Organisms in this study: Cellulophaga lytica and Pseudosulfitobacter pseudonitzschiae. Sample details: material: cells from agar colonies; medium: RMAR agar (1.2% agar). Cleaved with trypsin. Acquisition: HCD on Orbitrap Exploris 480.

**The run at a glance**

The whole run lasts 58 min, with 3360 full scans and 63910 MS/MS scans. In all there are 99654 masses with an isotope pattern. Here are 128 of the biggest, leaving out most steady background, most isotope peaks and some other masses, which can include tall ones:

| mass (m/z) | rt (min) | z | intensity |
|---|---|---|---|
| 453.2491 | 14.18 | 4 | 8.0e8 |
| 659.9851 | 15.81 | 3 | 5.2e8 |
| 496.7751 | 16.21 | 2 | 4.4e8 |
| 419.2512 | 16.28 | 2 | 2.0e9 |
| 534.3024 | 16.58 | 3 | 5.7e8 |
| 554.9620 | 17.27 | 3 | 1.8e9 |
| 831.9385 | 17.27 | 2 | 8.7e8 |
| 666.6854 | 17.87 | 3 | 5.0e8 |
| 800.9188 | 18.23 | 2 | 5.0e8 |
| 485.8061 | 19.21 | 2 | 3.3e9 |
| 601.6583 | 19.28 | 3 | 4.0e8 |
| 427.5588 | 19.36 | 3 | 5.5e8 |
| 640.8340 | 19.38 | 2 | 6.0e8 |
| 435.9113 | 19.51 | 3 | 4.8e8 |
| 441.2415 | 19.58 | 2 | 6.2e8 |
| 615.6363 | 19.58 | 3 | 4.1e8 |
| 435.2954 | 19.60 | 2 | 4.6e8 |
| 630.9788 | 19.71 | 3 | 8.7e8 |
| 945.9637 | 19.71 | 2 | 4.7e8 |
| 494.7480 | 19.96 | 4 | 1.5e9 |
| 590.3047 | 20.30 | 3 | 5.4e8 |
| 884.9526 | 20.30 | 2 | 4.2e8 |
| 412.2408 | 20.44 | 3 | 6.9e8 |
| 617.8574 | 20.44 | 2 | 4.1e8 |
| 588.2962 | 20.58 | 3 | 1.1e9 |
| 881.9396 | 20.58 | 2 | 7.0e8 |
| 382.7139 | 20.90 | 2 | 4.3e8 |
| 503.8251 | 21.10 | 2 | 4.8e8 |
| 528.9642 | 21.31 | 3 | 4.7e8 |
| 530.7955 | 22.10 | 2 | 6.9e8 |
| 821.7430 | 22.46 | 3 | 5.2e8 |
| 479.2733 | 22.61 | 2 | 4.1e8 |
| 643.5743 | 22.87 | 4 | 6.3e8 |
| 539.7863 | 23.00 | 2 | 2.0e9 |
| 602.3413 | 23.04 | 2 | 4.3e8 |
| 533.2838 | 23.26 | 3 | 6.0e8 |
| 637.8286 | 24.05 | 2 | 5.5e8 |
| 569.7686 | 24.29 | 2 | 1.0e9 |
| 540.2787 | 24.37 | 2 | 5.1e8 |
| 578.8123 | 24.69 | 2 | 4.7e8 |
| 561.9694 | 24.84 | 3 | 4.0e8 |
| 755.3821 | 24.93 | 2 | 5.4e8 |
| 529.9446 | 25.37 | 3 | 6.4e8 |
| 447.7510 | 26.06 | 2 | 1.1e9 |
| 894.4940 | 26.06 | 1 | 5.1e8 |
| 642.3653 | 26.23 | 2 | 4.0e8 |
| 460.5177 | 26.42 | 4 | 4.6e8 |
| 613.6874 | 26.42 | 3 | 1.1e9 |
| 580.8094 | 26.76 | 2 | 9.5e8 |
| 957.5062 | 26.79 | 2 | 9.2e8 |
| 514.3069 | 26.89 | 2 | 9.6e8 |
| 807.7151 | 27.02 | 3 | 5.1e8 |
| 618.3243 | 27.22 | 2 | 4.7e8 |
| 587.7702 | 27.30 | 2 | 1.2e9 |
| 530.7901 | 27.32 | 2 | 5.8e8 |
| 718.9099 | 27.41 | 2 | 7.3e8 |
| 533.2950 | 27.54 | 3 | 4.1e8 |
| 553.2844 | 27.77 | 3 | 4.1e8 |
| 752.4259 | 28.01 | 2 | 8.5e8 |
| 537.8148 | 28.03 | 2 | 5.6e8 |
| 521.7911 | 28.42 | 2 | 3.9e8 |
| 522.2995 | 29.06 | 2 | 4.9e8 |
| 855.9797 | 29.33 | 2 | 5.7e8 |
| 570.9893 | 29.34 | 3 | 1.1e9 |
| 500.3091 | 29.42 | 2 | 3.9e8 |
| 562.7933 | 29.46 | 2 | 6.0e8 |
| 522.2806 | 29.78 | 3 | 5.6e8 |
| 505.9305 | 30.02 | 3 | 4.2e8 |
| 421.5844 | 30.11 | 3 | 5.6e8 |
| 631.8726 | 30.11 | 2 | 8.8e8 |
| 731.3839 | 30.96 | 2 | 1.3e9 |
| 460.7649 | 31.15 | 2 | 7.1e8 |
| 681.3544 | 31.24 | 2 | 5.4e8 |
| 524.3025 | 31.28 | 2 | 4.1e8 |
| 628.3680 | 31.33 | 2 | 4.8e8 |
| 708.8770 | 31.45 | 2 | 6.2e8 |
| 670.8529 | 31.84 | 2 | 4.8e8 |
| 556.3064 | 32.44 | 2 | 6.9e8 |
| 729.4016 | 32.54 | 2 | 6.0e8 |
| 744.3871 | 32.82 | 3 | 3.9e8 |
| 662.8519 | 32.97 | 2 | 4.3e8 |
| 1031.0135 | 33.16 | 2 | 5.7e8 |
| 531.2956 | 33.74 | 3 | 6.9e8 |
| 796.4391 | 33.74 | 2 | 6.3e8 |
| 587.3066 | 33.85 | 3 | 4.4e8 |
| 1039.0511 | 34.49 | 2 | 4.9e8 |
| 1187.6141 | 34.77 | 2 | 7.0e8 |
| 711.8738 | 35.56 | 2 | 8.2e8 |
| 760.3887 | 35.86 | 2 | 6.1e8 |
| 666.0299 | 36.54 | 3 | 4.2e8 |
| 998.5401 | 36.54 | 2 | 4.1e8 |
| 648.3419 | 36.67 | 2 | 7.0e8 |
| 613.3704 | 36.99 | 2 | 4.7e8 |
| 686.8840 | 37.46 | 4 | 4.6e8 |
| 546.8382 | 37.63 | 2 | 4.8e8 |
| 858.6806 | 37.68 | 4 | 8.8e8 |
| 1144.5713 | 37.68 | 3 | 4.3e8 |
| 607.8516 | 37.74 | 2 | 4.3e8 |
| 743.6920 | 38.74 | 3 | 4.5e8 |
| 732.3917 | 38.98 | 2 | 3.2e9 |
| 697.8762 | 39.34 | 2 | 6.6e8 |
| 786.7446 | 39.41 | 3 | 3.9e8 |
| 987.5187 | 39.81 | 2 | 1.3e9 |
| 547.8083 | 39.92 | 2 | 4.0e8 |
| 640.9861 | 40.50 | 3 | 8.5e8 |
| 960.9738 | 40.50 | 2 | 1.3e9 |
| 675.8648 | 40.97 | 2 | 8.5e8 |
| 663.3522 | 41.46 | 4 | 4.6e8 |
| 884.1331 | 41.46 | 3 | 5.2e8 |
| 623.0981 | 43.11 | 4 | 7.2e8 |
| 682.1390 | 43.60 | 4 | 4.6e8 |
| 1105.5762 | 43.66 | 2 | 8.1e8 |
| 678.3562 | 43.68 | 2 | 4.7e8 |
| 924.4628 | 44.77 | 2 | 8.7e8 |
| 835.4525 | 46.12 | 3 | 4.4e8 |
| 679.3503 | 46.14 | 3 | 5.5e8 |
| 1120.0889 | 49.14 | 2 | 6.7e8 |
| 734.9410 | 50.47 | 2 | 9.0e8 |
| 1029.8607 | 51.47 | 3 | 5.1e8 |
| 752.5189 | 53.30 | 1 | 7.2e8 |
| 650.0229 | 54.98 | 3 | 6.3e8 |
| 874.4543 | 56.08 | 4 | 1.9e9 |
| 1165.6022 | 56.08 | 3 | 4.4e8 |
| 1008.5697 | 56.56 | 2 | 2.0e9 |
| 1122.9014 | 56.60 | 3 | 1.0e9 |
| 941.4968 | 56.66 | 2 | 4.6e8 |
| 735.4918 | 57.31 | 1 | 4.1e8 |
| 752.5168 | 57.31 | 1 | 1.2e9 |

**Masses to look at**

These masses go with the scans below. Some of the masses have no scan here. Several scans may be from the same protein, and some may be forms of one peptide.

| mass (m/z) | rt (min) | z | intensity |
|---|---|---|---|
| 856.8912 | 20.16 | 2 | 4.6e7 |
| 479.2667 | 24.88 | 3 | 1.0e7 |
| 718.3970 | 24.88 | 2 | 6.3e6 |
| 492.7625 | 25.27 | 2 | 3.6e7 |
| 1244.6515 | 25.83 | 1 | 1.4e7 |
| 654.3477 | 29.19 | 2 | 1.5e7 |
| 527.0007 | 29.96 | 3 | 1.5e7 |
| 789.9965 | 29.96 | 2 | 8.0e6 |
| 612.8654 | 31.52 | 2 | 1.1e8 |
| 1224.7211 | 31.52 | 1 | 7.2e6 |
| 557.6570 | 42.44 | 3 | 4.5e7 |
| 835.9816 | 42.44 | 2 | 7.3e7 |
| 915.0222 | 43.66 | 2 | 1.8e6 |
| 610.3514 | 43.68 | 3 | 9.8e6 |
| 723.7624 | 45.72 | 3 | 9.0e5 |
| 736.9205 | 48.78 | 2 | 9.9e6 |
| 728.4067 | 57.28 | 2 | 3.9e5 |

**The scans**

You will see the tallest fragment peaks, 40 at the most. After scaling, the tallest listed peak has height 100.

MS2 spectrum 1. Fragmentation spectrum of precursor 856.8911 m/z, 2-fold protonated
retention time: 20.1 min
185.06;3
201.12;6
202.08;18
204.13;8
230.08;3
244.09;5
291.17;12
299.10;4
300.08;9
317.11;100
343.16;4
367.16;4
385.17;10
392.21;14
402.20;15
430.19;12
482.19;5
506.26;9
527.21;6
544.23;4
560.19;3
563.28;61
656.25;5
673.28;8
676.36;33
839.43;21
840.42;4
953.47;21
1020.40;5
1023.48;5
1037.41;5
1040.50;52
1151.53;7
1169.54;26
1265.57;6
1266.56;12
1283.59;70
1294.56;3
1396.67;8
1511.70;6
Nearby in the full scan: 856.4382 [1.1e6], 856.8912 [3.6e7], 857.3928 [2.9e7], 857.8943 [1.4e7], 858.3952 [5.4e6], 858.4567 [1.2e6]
Peak assignments: 185.06 is b2-NH3, 202.08 is b2, 204.13 is y2, 230.08 is internal ND, 244.09 is internal NE, 291.17 is y3, 299.10 is b3-H2O, 300.08 is b3-NH3, 317.11 is b3, 343.16 is internal NDI, 392.21 is y4, 402.20 is a4, 430.19 is b4, 506.26 is y5, 527.21 is b5-NH3, 544.23 is b5, 563.28 is y6, 656.25 is b6-NH3, 673.28 is b6, 676.36 is y7, 839.43 is y8, 953.47 is y9, 1023.48 is y10-NH3, 1037.41 is b9, 1040.50 is y10, 1151.53 is y11-H2O, 1169.54 is y11, 1265.57 is y12-H2O, 1266.56 is y12-NH3, 1283.59 is y12, 1396.67 is y13, 1511.70 is y14
Match: SNDINESNYLGNTSGK (confident, 99%)

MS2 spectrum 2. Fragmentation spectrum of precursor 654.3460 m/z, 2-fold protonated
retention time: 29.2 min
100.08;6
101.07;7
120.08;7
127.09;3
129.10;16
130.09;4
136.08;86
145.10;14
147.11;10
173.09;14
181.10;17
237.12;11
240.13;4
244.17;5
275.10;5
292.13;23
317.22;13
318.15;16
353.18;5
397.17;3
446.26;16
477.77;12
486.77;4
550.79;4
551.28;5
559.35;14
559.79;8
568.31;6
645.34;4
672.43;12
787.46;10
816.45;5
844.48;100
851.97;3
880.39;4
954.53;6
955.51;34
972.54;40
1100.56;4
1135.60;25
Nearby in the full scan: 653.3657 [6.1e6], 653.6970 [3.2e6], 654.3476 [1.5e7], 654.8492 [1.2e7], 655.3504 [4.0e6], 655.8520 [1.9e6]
Peak assignments: 101.07 is imm. Q, 129.10 is y1-H2O, 130.09 is y1-NH3, 136.08 is imm. Y, 145.10 is a2, 147.11 is y1, 173.09 is b2, 292.13 is internal YQ, 317.22 is y3, 318.15 is b3-H2O, 446.26 is y4, 477.77 is y9-H2O++, 486.77 is y9++, 559.35 is y5, 559.79 is y10-NH3++, 568.31 is y10++, 645.34 is prec-H2O++, 672.43 is y6, 787.46 is y7, 844.48 is y8, 954.53 is y9-H2O, 955.51 is y9-NH3, 972.54 is y9, 1135.60 is y10
Match: ATYQGDIIEGLK (confident, 99%)

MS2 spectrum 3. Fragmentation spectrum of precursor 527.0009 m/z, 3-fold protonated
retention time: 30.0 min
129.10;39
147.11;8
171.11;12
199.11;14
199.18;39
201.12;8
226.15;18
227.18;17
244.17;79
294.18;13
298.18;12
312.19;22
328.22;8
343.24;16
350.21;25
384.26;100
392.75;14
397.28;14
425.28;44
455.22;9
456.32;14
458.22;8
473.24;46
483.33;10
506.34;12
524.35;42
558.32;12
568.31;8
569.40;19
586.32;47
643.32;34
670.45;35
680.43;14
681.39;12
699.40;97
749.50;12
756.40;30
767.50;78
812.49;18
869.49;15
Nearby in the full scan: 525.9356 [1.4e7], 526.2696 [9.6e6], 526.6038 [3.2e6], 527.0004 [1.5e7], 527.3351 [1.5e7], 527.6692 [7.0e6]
Peak assignments: 129.10 is y1-H2O, 147.11 is y1, 171.11 is internal PT-CO, 199.11 is internal PT, 199.18 is a2, 226.15 is y2-H2O, 227.18 is b2, 244.17 is y2, 294.18 is internal IPT-H2O, 312.19 is internal IPT, 328.22 is internal TLI, 343.24 is y3, 350.21 is b6++, 384.26 is y7++, 425.28 is internal IPTL, 456.32 is y4, 458.22 is internal QTDI, 473.24 is internal KQTD, 483.33 is b4, 524.35 is internal PTLIV, 569.40 is y5, 670.45 is y6, 681.39 is b6-H2O, 699.40 is b6, 767.50 is y7, 812.49 is b7
Match: IIKQTDIPTLIVPK (confident, 99%)
Probable second peptide in the scan: SPIIGTFYR, charge 2, m/z 527.29; its peaks: 298.18 is b3, 643.32 is y5, 756.40 is y6, 869.49 is y7

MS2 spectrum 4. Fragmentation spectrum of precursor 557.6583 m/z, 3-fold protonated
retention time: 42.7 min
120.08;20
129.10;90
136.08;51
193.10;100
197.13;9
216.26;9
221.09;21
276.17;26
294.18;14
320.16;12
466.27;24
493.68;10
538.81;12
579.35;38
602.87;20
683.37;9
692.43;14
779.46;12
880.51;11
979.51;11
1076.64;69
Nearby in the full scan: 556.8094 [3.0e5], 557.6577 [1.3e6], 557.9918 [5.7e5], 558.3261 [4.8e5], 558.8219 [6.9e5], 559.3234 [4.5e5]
Peak assignments: 120.08 is imm. F, 129.10 is y1-H2O, 136.08 is imm. Y, 193.10 is a2, 197.13 is internal PV, 221.09 is b2, 276.17 is y2-H2O, 294.18 is y2, 320.16 is b3, 466.27 is y4, 538.81 is y10++, 579.35 is y5, 602.87 is y11++, 692.43 is y6, 779.46 is y7, 880.51 is y8, 979.51 is b9, 1076.64 is y10
Match: GYVFKPVTSILTAFK (confident, 99%)

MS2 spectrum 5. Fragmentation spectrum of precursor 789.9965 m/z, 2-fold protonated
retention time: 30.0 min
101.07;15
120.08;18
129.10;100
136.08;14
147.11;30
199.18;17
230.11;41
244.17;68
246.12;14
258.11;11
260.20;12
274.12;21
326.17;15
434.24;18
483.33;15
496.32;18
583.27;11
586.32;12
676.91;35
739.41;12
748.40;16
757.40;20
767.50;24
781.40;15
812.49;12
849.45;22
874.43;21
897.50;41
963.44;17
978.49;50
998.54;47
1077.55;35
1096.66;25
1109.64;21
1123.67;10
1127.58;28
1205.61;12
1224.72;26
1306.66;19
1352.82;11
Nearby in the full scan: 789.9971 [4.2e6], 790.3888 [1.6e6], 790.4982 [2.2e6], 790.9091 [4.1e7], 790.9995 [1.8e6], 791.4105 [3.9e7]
The same neutral mass as scan 3, in a different charge state and at about the same time. Shared peaks include that scan's b4, b7, y1, y2 and y7.
Peak assignments: 101.07 is imm. Q, 129.10 is y1-H2O, 147.11 is y1, 199.18 is a2, 244.17 is y2, 326.17 is internal DIP, 483.33 is b4, 676.91 is y12++, 767.50 is y7, 812.49 is b7, 1096.66 is y10, 1123.67 is b10, 1224.72 is y11, 1352.82 is y12
Match: IIKQTDIPTLIVPK (confident, 99%)

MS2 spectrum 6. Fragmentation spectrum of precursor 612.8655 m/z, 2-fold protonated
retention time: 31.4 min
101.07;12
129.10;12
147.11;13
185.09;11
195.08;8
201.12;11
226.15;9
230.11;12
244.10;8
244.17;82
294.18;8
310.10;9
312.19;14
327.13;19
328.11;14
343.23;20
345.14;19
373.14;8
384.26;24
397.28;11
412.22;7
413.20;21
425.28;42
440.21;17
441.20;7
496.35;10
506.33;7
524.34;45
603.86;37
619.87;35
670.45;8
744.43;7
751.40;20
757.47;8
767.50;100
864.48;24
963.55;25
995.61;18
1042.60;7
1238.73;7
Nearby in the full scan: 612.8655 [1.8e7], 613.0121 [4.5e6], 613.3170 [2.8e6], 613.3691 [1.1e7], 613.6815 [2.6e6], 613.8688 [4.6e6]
Compared with scan 5, this peptide measures about 354.26 Da lighter. The peaks in common include scan 5's y1, y2 and y7.
Peak assignments: 101.07 is a1, 129.10 is y1-H2O, 147.11 is y1, 226.15 is y2-H2O, 230.11 is b2, 244.17 is y2, 294.18 is internal IPT-H2O, 312.19 is internal IPT, 327.13 is b3-H2O, 328.11 is b3-NH3, 343.23 is y3, 345.14 is b3, 384.26 is y7++, 425.28 is internal IPTL, 440.21 is b4-H2O, 441.20 is b4-NH3, 524.34 is internal PTLIV, 603.86 is prec-H2O++, 670.45 is y6, 751.40 is b7-H2O, 767.50 is y7, 864.48 is b8-H2O, 963.55 is b9-H2O, 995.61 is y9
Match: QTDIPTLIVPK (confident, 99%)

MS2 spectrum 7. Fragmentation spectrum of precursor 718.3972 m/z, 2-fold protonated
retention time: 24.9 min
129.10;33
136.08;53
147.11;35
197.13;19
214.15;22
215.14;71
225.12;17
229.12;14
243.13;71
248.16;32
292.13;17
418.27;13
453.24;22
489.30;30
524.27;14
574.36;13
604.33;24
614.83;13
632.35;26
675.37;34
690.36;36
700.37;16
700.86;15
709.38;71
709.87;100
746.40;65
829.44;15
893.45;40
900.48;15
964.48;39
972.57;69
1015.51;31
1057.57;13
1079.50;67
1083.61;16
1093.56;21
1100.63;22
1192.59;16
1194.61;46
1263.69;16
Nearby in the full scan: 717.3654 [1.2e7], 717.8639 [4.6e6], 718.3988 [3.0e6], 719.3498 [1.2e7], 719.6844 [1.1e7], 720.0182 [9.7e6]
Relative to scan 2, this peptide measures about 128.10 Da heavier. Recurring here: that scan's y1. Shifted by that mass, divided by the ion's charge: scan 2's y4 to 574.36 (y5 here), y8 to 972.57 (y9 here), y9 to 1100.63 (y10 here), y10 to 1263.69 (y11 here), y10++ to 632.35 (y11++ here).
Peak assignments: 129.10 is y1-H2O, 136.08 is imm. Y, 147.11 is y1, 574.36 is y5, 632.35 is y11++, 709.87 is prec-NH3++, 972.57 is y9, 1083.61 is y10-NH3, 1100.63 is y10, 1263.69 is y11
Match: ATYQGDIIEGLKK (leaning, 80%)

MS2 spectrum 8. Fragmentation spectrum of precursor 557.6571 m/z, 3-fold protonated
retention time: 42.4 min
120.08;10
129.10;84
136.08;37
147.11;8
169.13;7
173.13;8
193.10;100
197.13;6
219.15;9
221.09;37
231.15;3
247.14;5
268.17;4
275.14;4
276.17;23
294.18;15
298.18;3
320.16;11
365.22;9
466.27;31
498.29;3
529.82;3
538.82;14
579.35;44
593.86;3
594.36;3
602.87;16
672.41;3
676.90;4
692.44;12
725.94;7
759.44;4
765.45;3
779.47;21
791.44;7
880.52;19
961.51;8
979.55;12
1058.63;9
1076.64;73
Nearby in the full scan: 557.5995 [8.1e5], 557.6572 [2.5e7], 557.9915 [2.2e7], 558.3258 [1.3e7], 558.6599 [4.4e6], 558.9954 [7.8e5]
The same precursor as scan 4 and at about the same time. Recurring here: that scan's y4, y5, y6, y7, y8, y10, y10++ and y11++.
Peak assignments: 120.08 is imm. F, 129.10 is y1-H2O, 136.08 is imm. Y, 147.11 is y1, 169.13 is internal PV-CO, 193.10 is a2, 197.13 is internal PV, 219.15 is internal VF-CO, 221.09 is b2, 247.14 is internal VF, 276.17 is y2-H2O, 294.18 is y2, 298.18 is internal PVT, 320.16 is b3, 365.22 is y3, 466.27 is y4, 498.29 is internal PVTSI, 529.82 is y10-H2O++, 538.82 is y10++, 579.35 is y5, 593.86 is y11-H2O++, 594.36 is y11-H2O++ isotope, 602.87 is y11++, 692.44 is y6, 725.94 is y13++, 779.47 is y7, 791.44 is b7, 880.52 is y8, 961.51 is b9-H2O, 1058.63 is y10-H2O, 1076.64 is y10
Match: GYVFKPVTSILTAFK (confident, 99%)

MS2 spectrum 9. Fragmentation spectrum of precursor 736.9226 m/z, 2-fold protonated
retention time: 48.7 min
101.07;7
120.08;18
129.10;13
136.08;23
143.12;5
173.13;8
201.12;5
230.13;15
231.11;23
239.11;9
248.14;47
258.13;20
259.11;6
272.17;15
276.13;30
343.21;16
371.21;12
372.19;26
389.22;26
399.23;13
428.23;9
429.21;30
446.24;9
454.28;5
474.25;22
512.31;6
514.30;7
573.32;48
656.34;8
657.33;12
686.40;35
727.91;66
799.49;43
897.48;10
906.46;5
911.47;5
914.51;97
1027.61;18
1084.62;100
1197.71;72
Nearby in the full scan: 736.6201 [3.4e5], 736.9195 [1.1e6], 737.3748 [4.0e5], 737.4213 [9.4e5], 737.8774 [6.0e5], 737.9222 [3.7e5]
Peak assignments: 101.07 is a1, 120.08 is imm. F, 248.14 is a2, 258.13 is b2-H2O, 259.11 is b2-NH3, 272.17 is y2, 276.13 is b2, 343.21 is y3, 371.21 is b3-H2O, 372.19 is b3-NH3, 389.22 is b3, 399.23 is internal LGID, 428.23 is b4-H2O, 429.21 is b4-NH3, 446.24 is b4, 474.25 is y4, 514.30 is y9++, 573.32 is y5, 656.34 is b6-H2O, 657.33 is b6-NH3, 686.40 is y6, 727.91 is prec-H2O++, 799.49 is y7, 897.48 is y8-NH3, 914.51 is y8, 1027.61 is y9, 1084.62 is y10, 1197.71 is y11
Match: QFLGIDLIVMAPR (confident, 99%)

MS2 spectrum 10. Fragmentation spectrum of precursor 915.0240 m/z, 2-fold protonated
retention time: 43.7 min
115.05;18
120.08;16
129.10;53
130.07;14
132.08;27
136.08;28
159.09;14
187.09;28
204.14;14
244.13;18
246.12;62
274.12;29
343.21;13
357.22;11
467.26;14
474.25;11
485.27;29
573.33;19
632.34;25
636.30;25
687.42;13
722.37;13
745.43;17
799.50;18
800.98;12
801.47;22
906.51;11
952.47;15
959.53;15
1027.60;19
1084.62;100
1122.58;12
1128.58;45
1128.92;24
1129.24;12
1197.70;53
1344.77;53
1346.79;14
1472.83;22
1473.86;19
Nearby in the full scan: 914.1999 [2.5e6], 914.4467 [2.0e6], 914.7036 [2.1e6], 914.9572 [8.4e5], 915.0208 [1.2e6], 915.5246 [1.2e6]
Against scan 9, the neutral mass is about 356.20 Da heavier. Shared peaks include that scan's y3, y4, y5, y7, y9, y10 and y11. Shifted by that mass: that scan's b2 to 632.34 (b5 here), b3 to 745.43 (b6 here).
Peak assignments: 120.08 is imm. F, 244.13 is internal DK, 343.21 is y3, 357.22 is b3, 467.26 is b4-H2O, 474.25 is y4, 485.27 is b4, 573.33 is y5, 632.34 is b5, 745.43 is b6, 799.50 is y7, 800.98 is y14++, 906.51 is prec-NH3++, 1027.60 is y9, 1084.62 is y10, 1197.70 is y11, 1344.77 is y12, 1472.83 is y13
Match: IDKQFLGIDLIVMAPR (confident, 99%)

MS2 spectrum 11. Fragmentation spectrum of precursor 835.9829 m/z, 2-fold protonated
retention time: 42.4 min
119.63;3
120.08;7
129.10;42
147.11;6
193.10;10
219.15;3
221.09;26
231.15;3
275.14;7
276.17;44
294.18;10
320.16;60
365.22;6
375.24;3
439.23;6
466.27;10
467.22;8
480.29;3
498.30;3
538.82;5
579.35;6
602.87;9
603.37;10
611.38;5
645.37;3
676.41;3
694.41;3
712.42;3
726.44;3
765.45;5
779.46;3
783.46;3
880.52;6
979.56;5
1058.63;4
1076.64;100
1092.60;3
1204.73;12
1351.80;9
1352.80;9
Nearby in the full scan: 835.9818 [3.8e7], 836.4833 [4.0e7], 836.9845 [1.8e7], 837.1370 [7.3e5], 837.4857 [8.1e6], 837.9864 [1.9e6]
Same neutral mass as scan 8, in a different charge state and at about the same time. The peaks in common include scan 8's y3, y4, y5, y7, y8, y10, y10++ and y11++.
Peak assignments: 120.08 is imm. F, 129.10 is y1-H2O, 147.11 is y1, 193.10 is a2, 221.09 is b2, 276.17 is y2-H2O, 294.18 is y2, 320.16 is b3, 365.22 is y3, 375.24 is internal VFK, 439.23 is a4, 466.27 is y4, 467.22 is b4, 538.82 is y10++, 579.35 is y5, 602.87 is y11++, 603.37 is y11++ isotope, 611.38 is internal PVTSIL, 676.41 is y12++, 779.46 is y7, 880.52 is y8, 1058.63 is y10-H2O, 1076.64 is y10, 1092.60 is b10, 1204.73 is y11, 1351.80 is y12, 1352.80 is y12 isotope
Match: GYVFKPVTSILTAFK (confident, 99%)

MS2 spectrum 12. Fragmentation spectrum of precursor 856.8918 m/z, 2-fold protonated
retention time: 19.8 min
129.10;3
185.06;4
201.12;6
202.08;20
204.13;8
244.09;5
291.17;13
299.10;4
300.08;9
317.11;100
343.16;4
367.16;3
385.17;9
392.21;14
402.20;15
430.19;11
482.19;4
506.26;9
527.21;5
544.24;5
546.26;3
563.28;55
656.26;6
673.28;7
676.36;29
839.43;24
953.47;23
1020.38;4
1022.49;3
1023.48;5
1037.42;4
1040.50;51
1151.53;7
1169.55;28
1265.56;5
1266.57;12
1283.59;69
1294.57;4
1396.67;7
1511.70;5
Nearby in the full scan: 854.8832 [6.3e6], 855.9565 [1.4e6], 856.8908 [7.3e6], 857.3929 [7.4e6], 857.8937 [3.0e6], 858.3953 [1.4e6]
Same precursor as scan 1 and at about the same time. Shared peaks include scan 1's y7, y8, y9, y10, y11, y12, y13 and y14.
Peak assignments: 129.10 is y1-H2O, 185.06 is b2-NH3, 202.08 is b2, 204.13 is y2, 244.09 is internal NE, 291.17 is y3, 299.10 is b3-H2O, 300.08 is b3-NH3, 317.11 is b3, 343.16 is internal NDI, 392.21 is y4, 402.20 is a4, 430.19 is b4, 506.26 is y5, 527.21 is b5-NH3, 544.24 is b5, 563.28 is y6, 656.26 is b6-NH3, 673.28 is b6, 676.36 is y7, 839.43 is y8, 953.47 is y9, 1022.49 is y10-H2O, 1023.48 is y10-NH3, 1037.42 is b9, 1040.50 is y10, 1151.53 is y11-H2O, 1169.55 is y11, 1266.57 is y12-NH3, 1283.59 is y12, 1396.67 is y13, 1511.70 is y14
Match: SNDINESNYLGNTSGK (confident, 99%)

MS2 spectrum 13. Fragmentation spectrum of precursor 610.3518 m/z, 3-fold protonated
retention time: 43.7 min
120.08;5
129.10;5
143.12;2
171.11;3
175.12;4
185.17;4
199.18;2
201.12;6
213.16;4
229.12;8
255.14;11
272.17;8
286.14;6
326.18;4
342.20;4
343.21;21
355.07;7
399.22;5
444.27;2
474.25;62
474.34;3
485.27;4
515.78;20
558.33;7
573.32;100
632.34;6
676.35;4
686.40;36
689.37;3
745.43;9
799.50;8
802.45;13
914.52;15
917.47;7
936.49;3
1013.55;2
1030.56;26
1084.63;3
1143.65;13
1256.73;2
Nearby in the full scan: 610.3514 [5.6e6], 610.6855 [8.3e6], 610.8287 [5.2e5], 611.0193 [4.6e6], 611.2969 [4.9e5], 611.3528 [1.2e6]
The same neutral mass as scan 10, in a different charge state and at about the same time. The peaks in common include scan 10's b4, b5, b6, y3, y4, y5 and y7.
Peak assignments: 120.08 is imm. F, 143.12 is internal LG-CO, 171.11 is internal LG, 175.12 is y1, 185.17 is internal IV-CO, 201.12 is a2, 213.16 is internal IV, 229.12 is b2, 255.14 is y2-NH3, 272.17 is y2, 286.14 is internal GID, 326.18 is y3-NH3, 342.20 is internal IDL, 343.21 is y3, 399.22 is internal LGID, 474.25 is y4, 485.27 is b4, 515.78 is b9++, 573.32 is y5, 632.34 is b5, 686.40 is y6, 745.43 is b6, 799.50 is y7, 802.45 is b7, 914.52 is y8, 1030.56 is b9, 1143.65 is b10, 1256.73 is b11
Match: IDKQFLGIDLIVMAPR (confident, 99%)

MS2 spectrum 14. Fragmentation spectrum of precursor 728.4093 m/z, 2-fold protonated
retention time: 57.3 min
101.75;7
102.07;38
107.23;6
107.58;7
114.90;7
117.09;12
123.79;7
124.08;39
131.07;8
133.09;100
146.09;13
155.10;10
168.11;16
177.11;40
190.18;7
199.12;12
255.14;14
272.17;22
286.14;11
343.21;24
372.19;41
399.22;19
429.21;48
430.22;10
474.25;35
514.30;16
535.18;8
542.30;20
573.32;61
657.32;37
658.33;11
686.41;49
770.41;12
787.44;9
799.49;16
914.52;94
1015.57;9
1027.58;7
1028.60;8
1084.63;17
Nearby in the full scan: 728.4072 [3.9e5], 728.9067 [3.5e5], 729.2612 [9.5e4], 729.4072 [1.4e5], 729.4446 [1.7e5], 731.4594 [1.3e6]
Against scan 9, this peptide measures about 17.03 Da lighter. Shared peaks include scan 9's y3, y4, y5, y6, y7, y8, y9++ and y10. Moved by the same mass: scan 9's b3 to 372.19, b4 to 429.21.
Peak assignments: 255.14 is y2-NH3, 272.17 is y2, 286.14 is internal GID, 343.21 is y3, 372.19 is b3, 399.22 is internal LGID, 429.21 is b4, 474.25 is y4, 514.30 is y9++, 542.30 is b5, 573.32 is y5, 657.32 is b6, 686.41 is y6, 770.41 is b7, 799.49 is y7, 914.52 is y8, 1027.58 is y9, 1028.60 is y9 isotope, 1084.63 is y10
Match: (pyro)-QFLGIDLIVMAPR (confident, 99%)

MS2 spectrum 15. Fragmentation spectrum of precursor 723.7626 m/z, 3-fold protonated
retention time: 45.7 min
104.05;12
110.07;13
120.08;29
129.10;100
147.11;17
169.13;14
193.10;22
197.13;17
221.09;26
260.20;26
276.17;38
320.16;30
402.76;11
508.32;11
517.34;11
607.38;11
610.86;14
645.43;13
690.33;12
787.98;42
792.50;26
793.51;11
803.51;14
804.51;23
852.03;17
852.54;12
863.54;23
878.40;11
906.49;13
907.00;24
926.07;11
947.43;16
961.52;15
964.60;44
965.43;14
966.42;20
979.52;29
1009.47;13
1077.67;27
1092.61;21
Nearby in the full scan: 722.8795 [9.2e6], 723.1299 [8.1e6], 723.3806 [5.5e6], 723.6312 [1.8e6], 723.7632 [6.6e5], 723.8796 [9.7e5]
Relative to scan 4, this peptide measures about 498.31 Da heavier. The peaks in common include that scan's b2, b3 and b9. Moved by the same mass, divided by the ion's charge: scan 4's y2 to 792.50 (y7 here), y5 to 1077.67 (y10 here), y10++ to 787.98 (y15++ here), y11++ to 852.03 (y16++ here).
Peak assignments: 120.08 is imm. F, 129.10 is y1-H2O, 147.11 is y1, 169.13 is internal PV-CO, 193.10 is a2, 197.13 is internal PV, 221.09 is b2, 260.20 is y2, 276.17 is internal FK, 320.16 is b3, 517.34 is y5, 645.43 is y6, 787.98 is y15++, 792.50 is y7, 852.03 is y16++, 863.54 is y8, 961.52 is b9-H2O, 979.52 is b9, 1077.67 is y10, 1092.61 is b10
Match: GYVFKPVTSILTAFKSGILK (confident, 99%)

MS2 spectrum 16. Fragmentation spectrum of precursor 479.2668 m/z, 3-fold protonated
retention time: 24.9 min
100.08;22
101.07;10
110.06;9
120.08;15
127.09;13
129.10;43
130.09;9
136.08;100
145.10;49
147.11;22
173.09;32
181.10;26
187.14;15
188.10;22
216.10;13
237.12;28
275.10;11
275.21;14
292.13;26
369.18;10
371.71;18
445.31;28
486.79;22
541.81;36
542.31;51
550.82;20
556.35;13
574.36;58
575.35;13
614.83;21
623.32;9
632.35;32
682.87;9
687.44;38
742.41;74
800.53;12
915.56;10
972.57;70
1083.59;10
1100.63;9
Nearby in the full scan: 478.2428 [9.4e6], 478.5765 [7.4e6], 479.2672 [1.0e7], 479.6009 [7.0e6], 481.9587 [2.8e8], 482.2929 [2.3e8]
Relative to scan 2, the neutral mass is about 128.10 Da heavier. The peaks in common include that scan's b2 and y1. Shifted by that mass: that scan's y3 to 445.31 (y4 here), y4 to 574.36 (y5 here), y5 to 687.44 (y6 here), y6 to 800.53 (y7 here), y7 to 915.56 (y8 here).
Peak assignments: 101.07 is imm. Q, 129.10 is y1-H2O, 130.09 is y1-NH3, 136.08 is imm. Y, 145.10 is a2, 147.11 is y1, 173.09 is b2, 275.21 is y2, 292.13 is internal YQ, 445.31 is y4, 486.79 is y9++, 541.81 is y10-H2O++, 542.31 is y10-NH3++, 550.82 is y10++, 556.35 is y5-H2O, 574.36 is y5, 632.35 is y11++, 682.87 is y12++, 687.44 is y6, 800.53 is y7, 915.56 is y8, 972.57 is y9, 1100.63 is y10
Match: ATYQGDIIEGLKK (confident, 99%)

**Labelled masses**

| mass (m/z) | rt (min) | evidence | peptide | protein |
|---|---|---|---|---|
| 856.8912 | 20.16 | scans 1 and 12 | SNDINESNYLGNTSGK | UspA domain-containing protein (F0RG75) |
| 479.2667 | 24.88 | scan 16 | ATYQGDIIEGLKK | UspA domain-containing protein (F0RG75) |
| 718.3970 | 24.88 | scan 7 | ATYQGDIIEGLKK (uncertain) | UspA domain-containing protein (F0RG75), if the peptide is right |
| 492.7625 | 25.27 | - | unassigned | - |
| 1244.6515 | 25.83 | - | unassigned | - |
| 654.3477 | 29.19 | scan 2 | ATYQGDIIEGLK | UspA domain-containing protein (F0RG75) |
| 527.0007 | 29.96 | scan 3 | IIKQTDIPTLIVPK | UspA domain-containing protein (F0RG75) |
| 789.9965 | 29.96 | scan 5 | IIKQTDIPTLIVPK | UspA domain-containing protein (F0RG75) |
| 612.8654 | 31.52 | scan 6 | QTDIPTLIVPK | UspA domain-containing protein (F0RG75) |
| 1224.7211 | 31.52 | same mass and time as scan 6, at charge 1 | QTDIPTLIVPK | UspA domain-containing protein (F0RG75) |
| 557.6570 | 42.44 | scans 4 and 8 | GYVFKPVTSILTAFK | UspA domain-containing protein (F0RG75) |
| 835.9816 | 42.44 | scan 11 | GYVFKPVTSILTAFK | UspA domain-containing protein (F0RG75) |
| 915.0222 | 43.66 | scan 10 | IDKQFLGIDLIVMAPR | UspA domain-containing protein (F0RG75) |
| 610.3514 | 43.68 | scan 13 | IDKQFLGIDLIVMAPR | UspA domain-containing protein (F0RG75) |
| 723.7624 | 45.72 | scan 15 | GYVFKPVTSILTAFKSGILK | UspA domain-containing protein (F0RG75) |
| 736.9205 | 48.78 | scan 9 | QFLGIDLIVMAPR | UspA domain-containing protein (F0RG75) |
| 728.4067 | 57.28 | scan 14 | (pyro)-QFLGIDLIVMAPR | UspA domain-containing protein (F0RG75) |

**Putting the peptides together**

- Scans 1, 2, 3, 4, 5, 6, 8, 9, 10, 11, 12, 13, 14, 15 and 16: 9 peptides of UspA domain-containing protein (Celly_1213, F0RG75). These scans cover residues 80-158 of its 267 residues. Scan 7 may belong here too.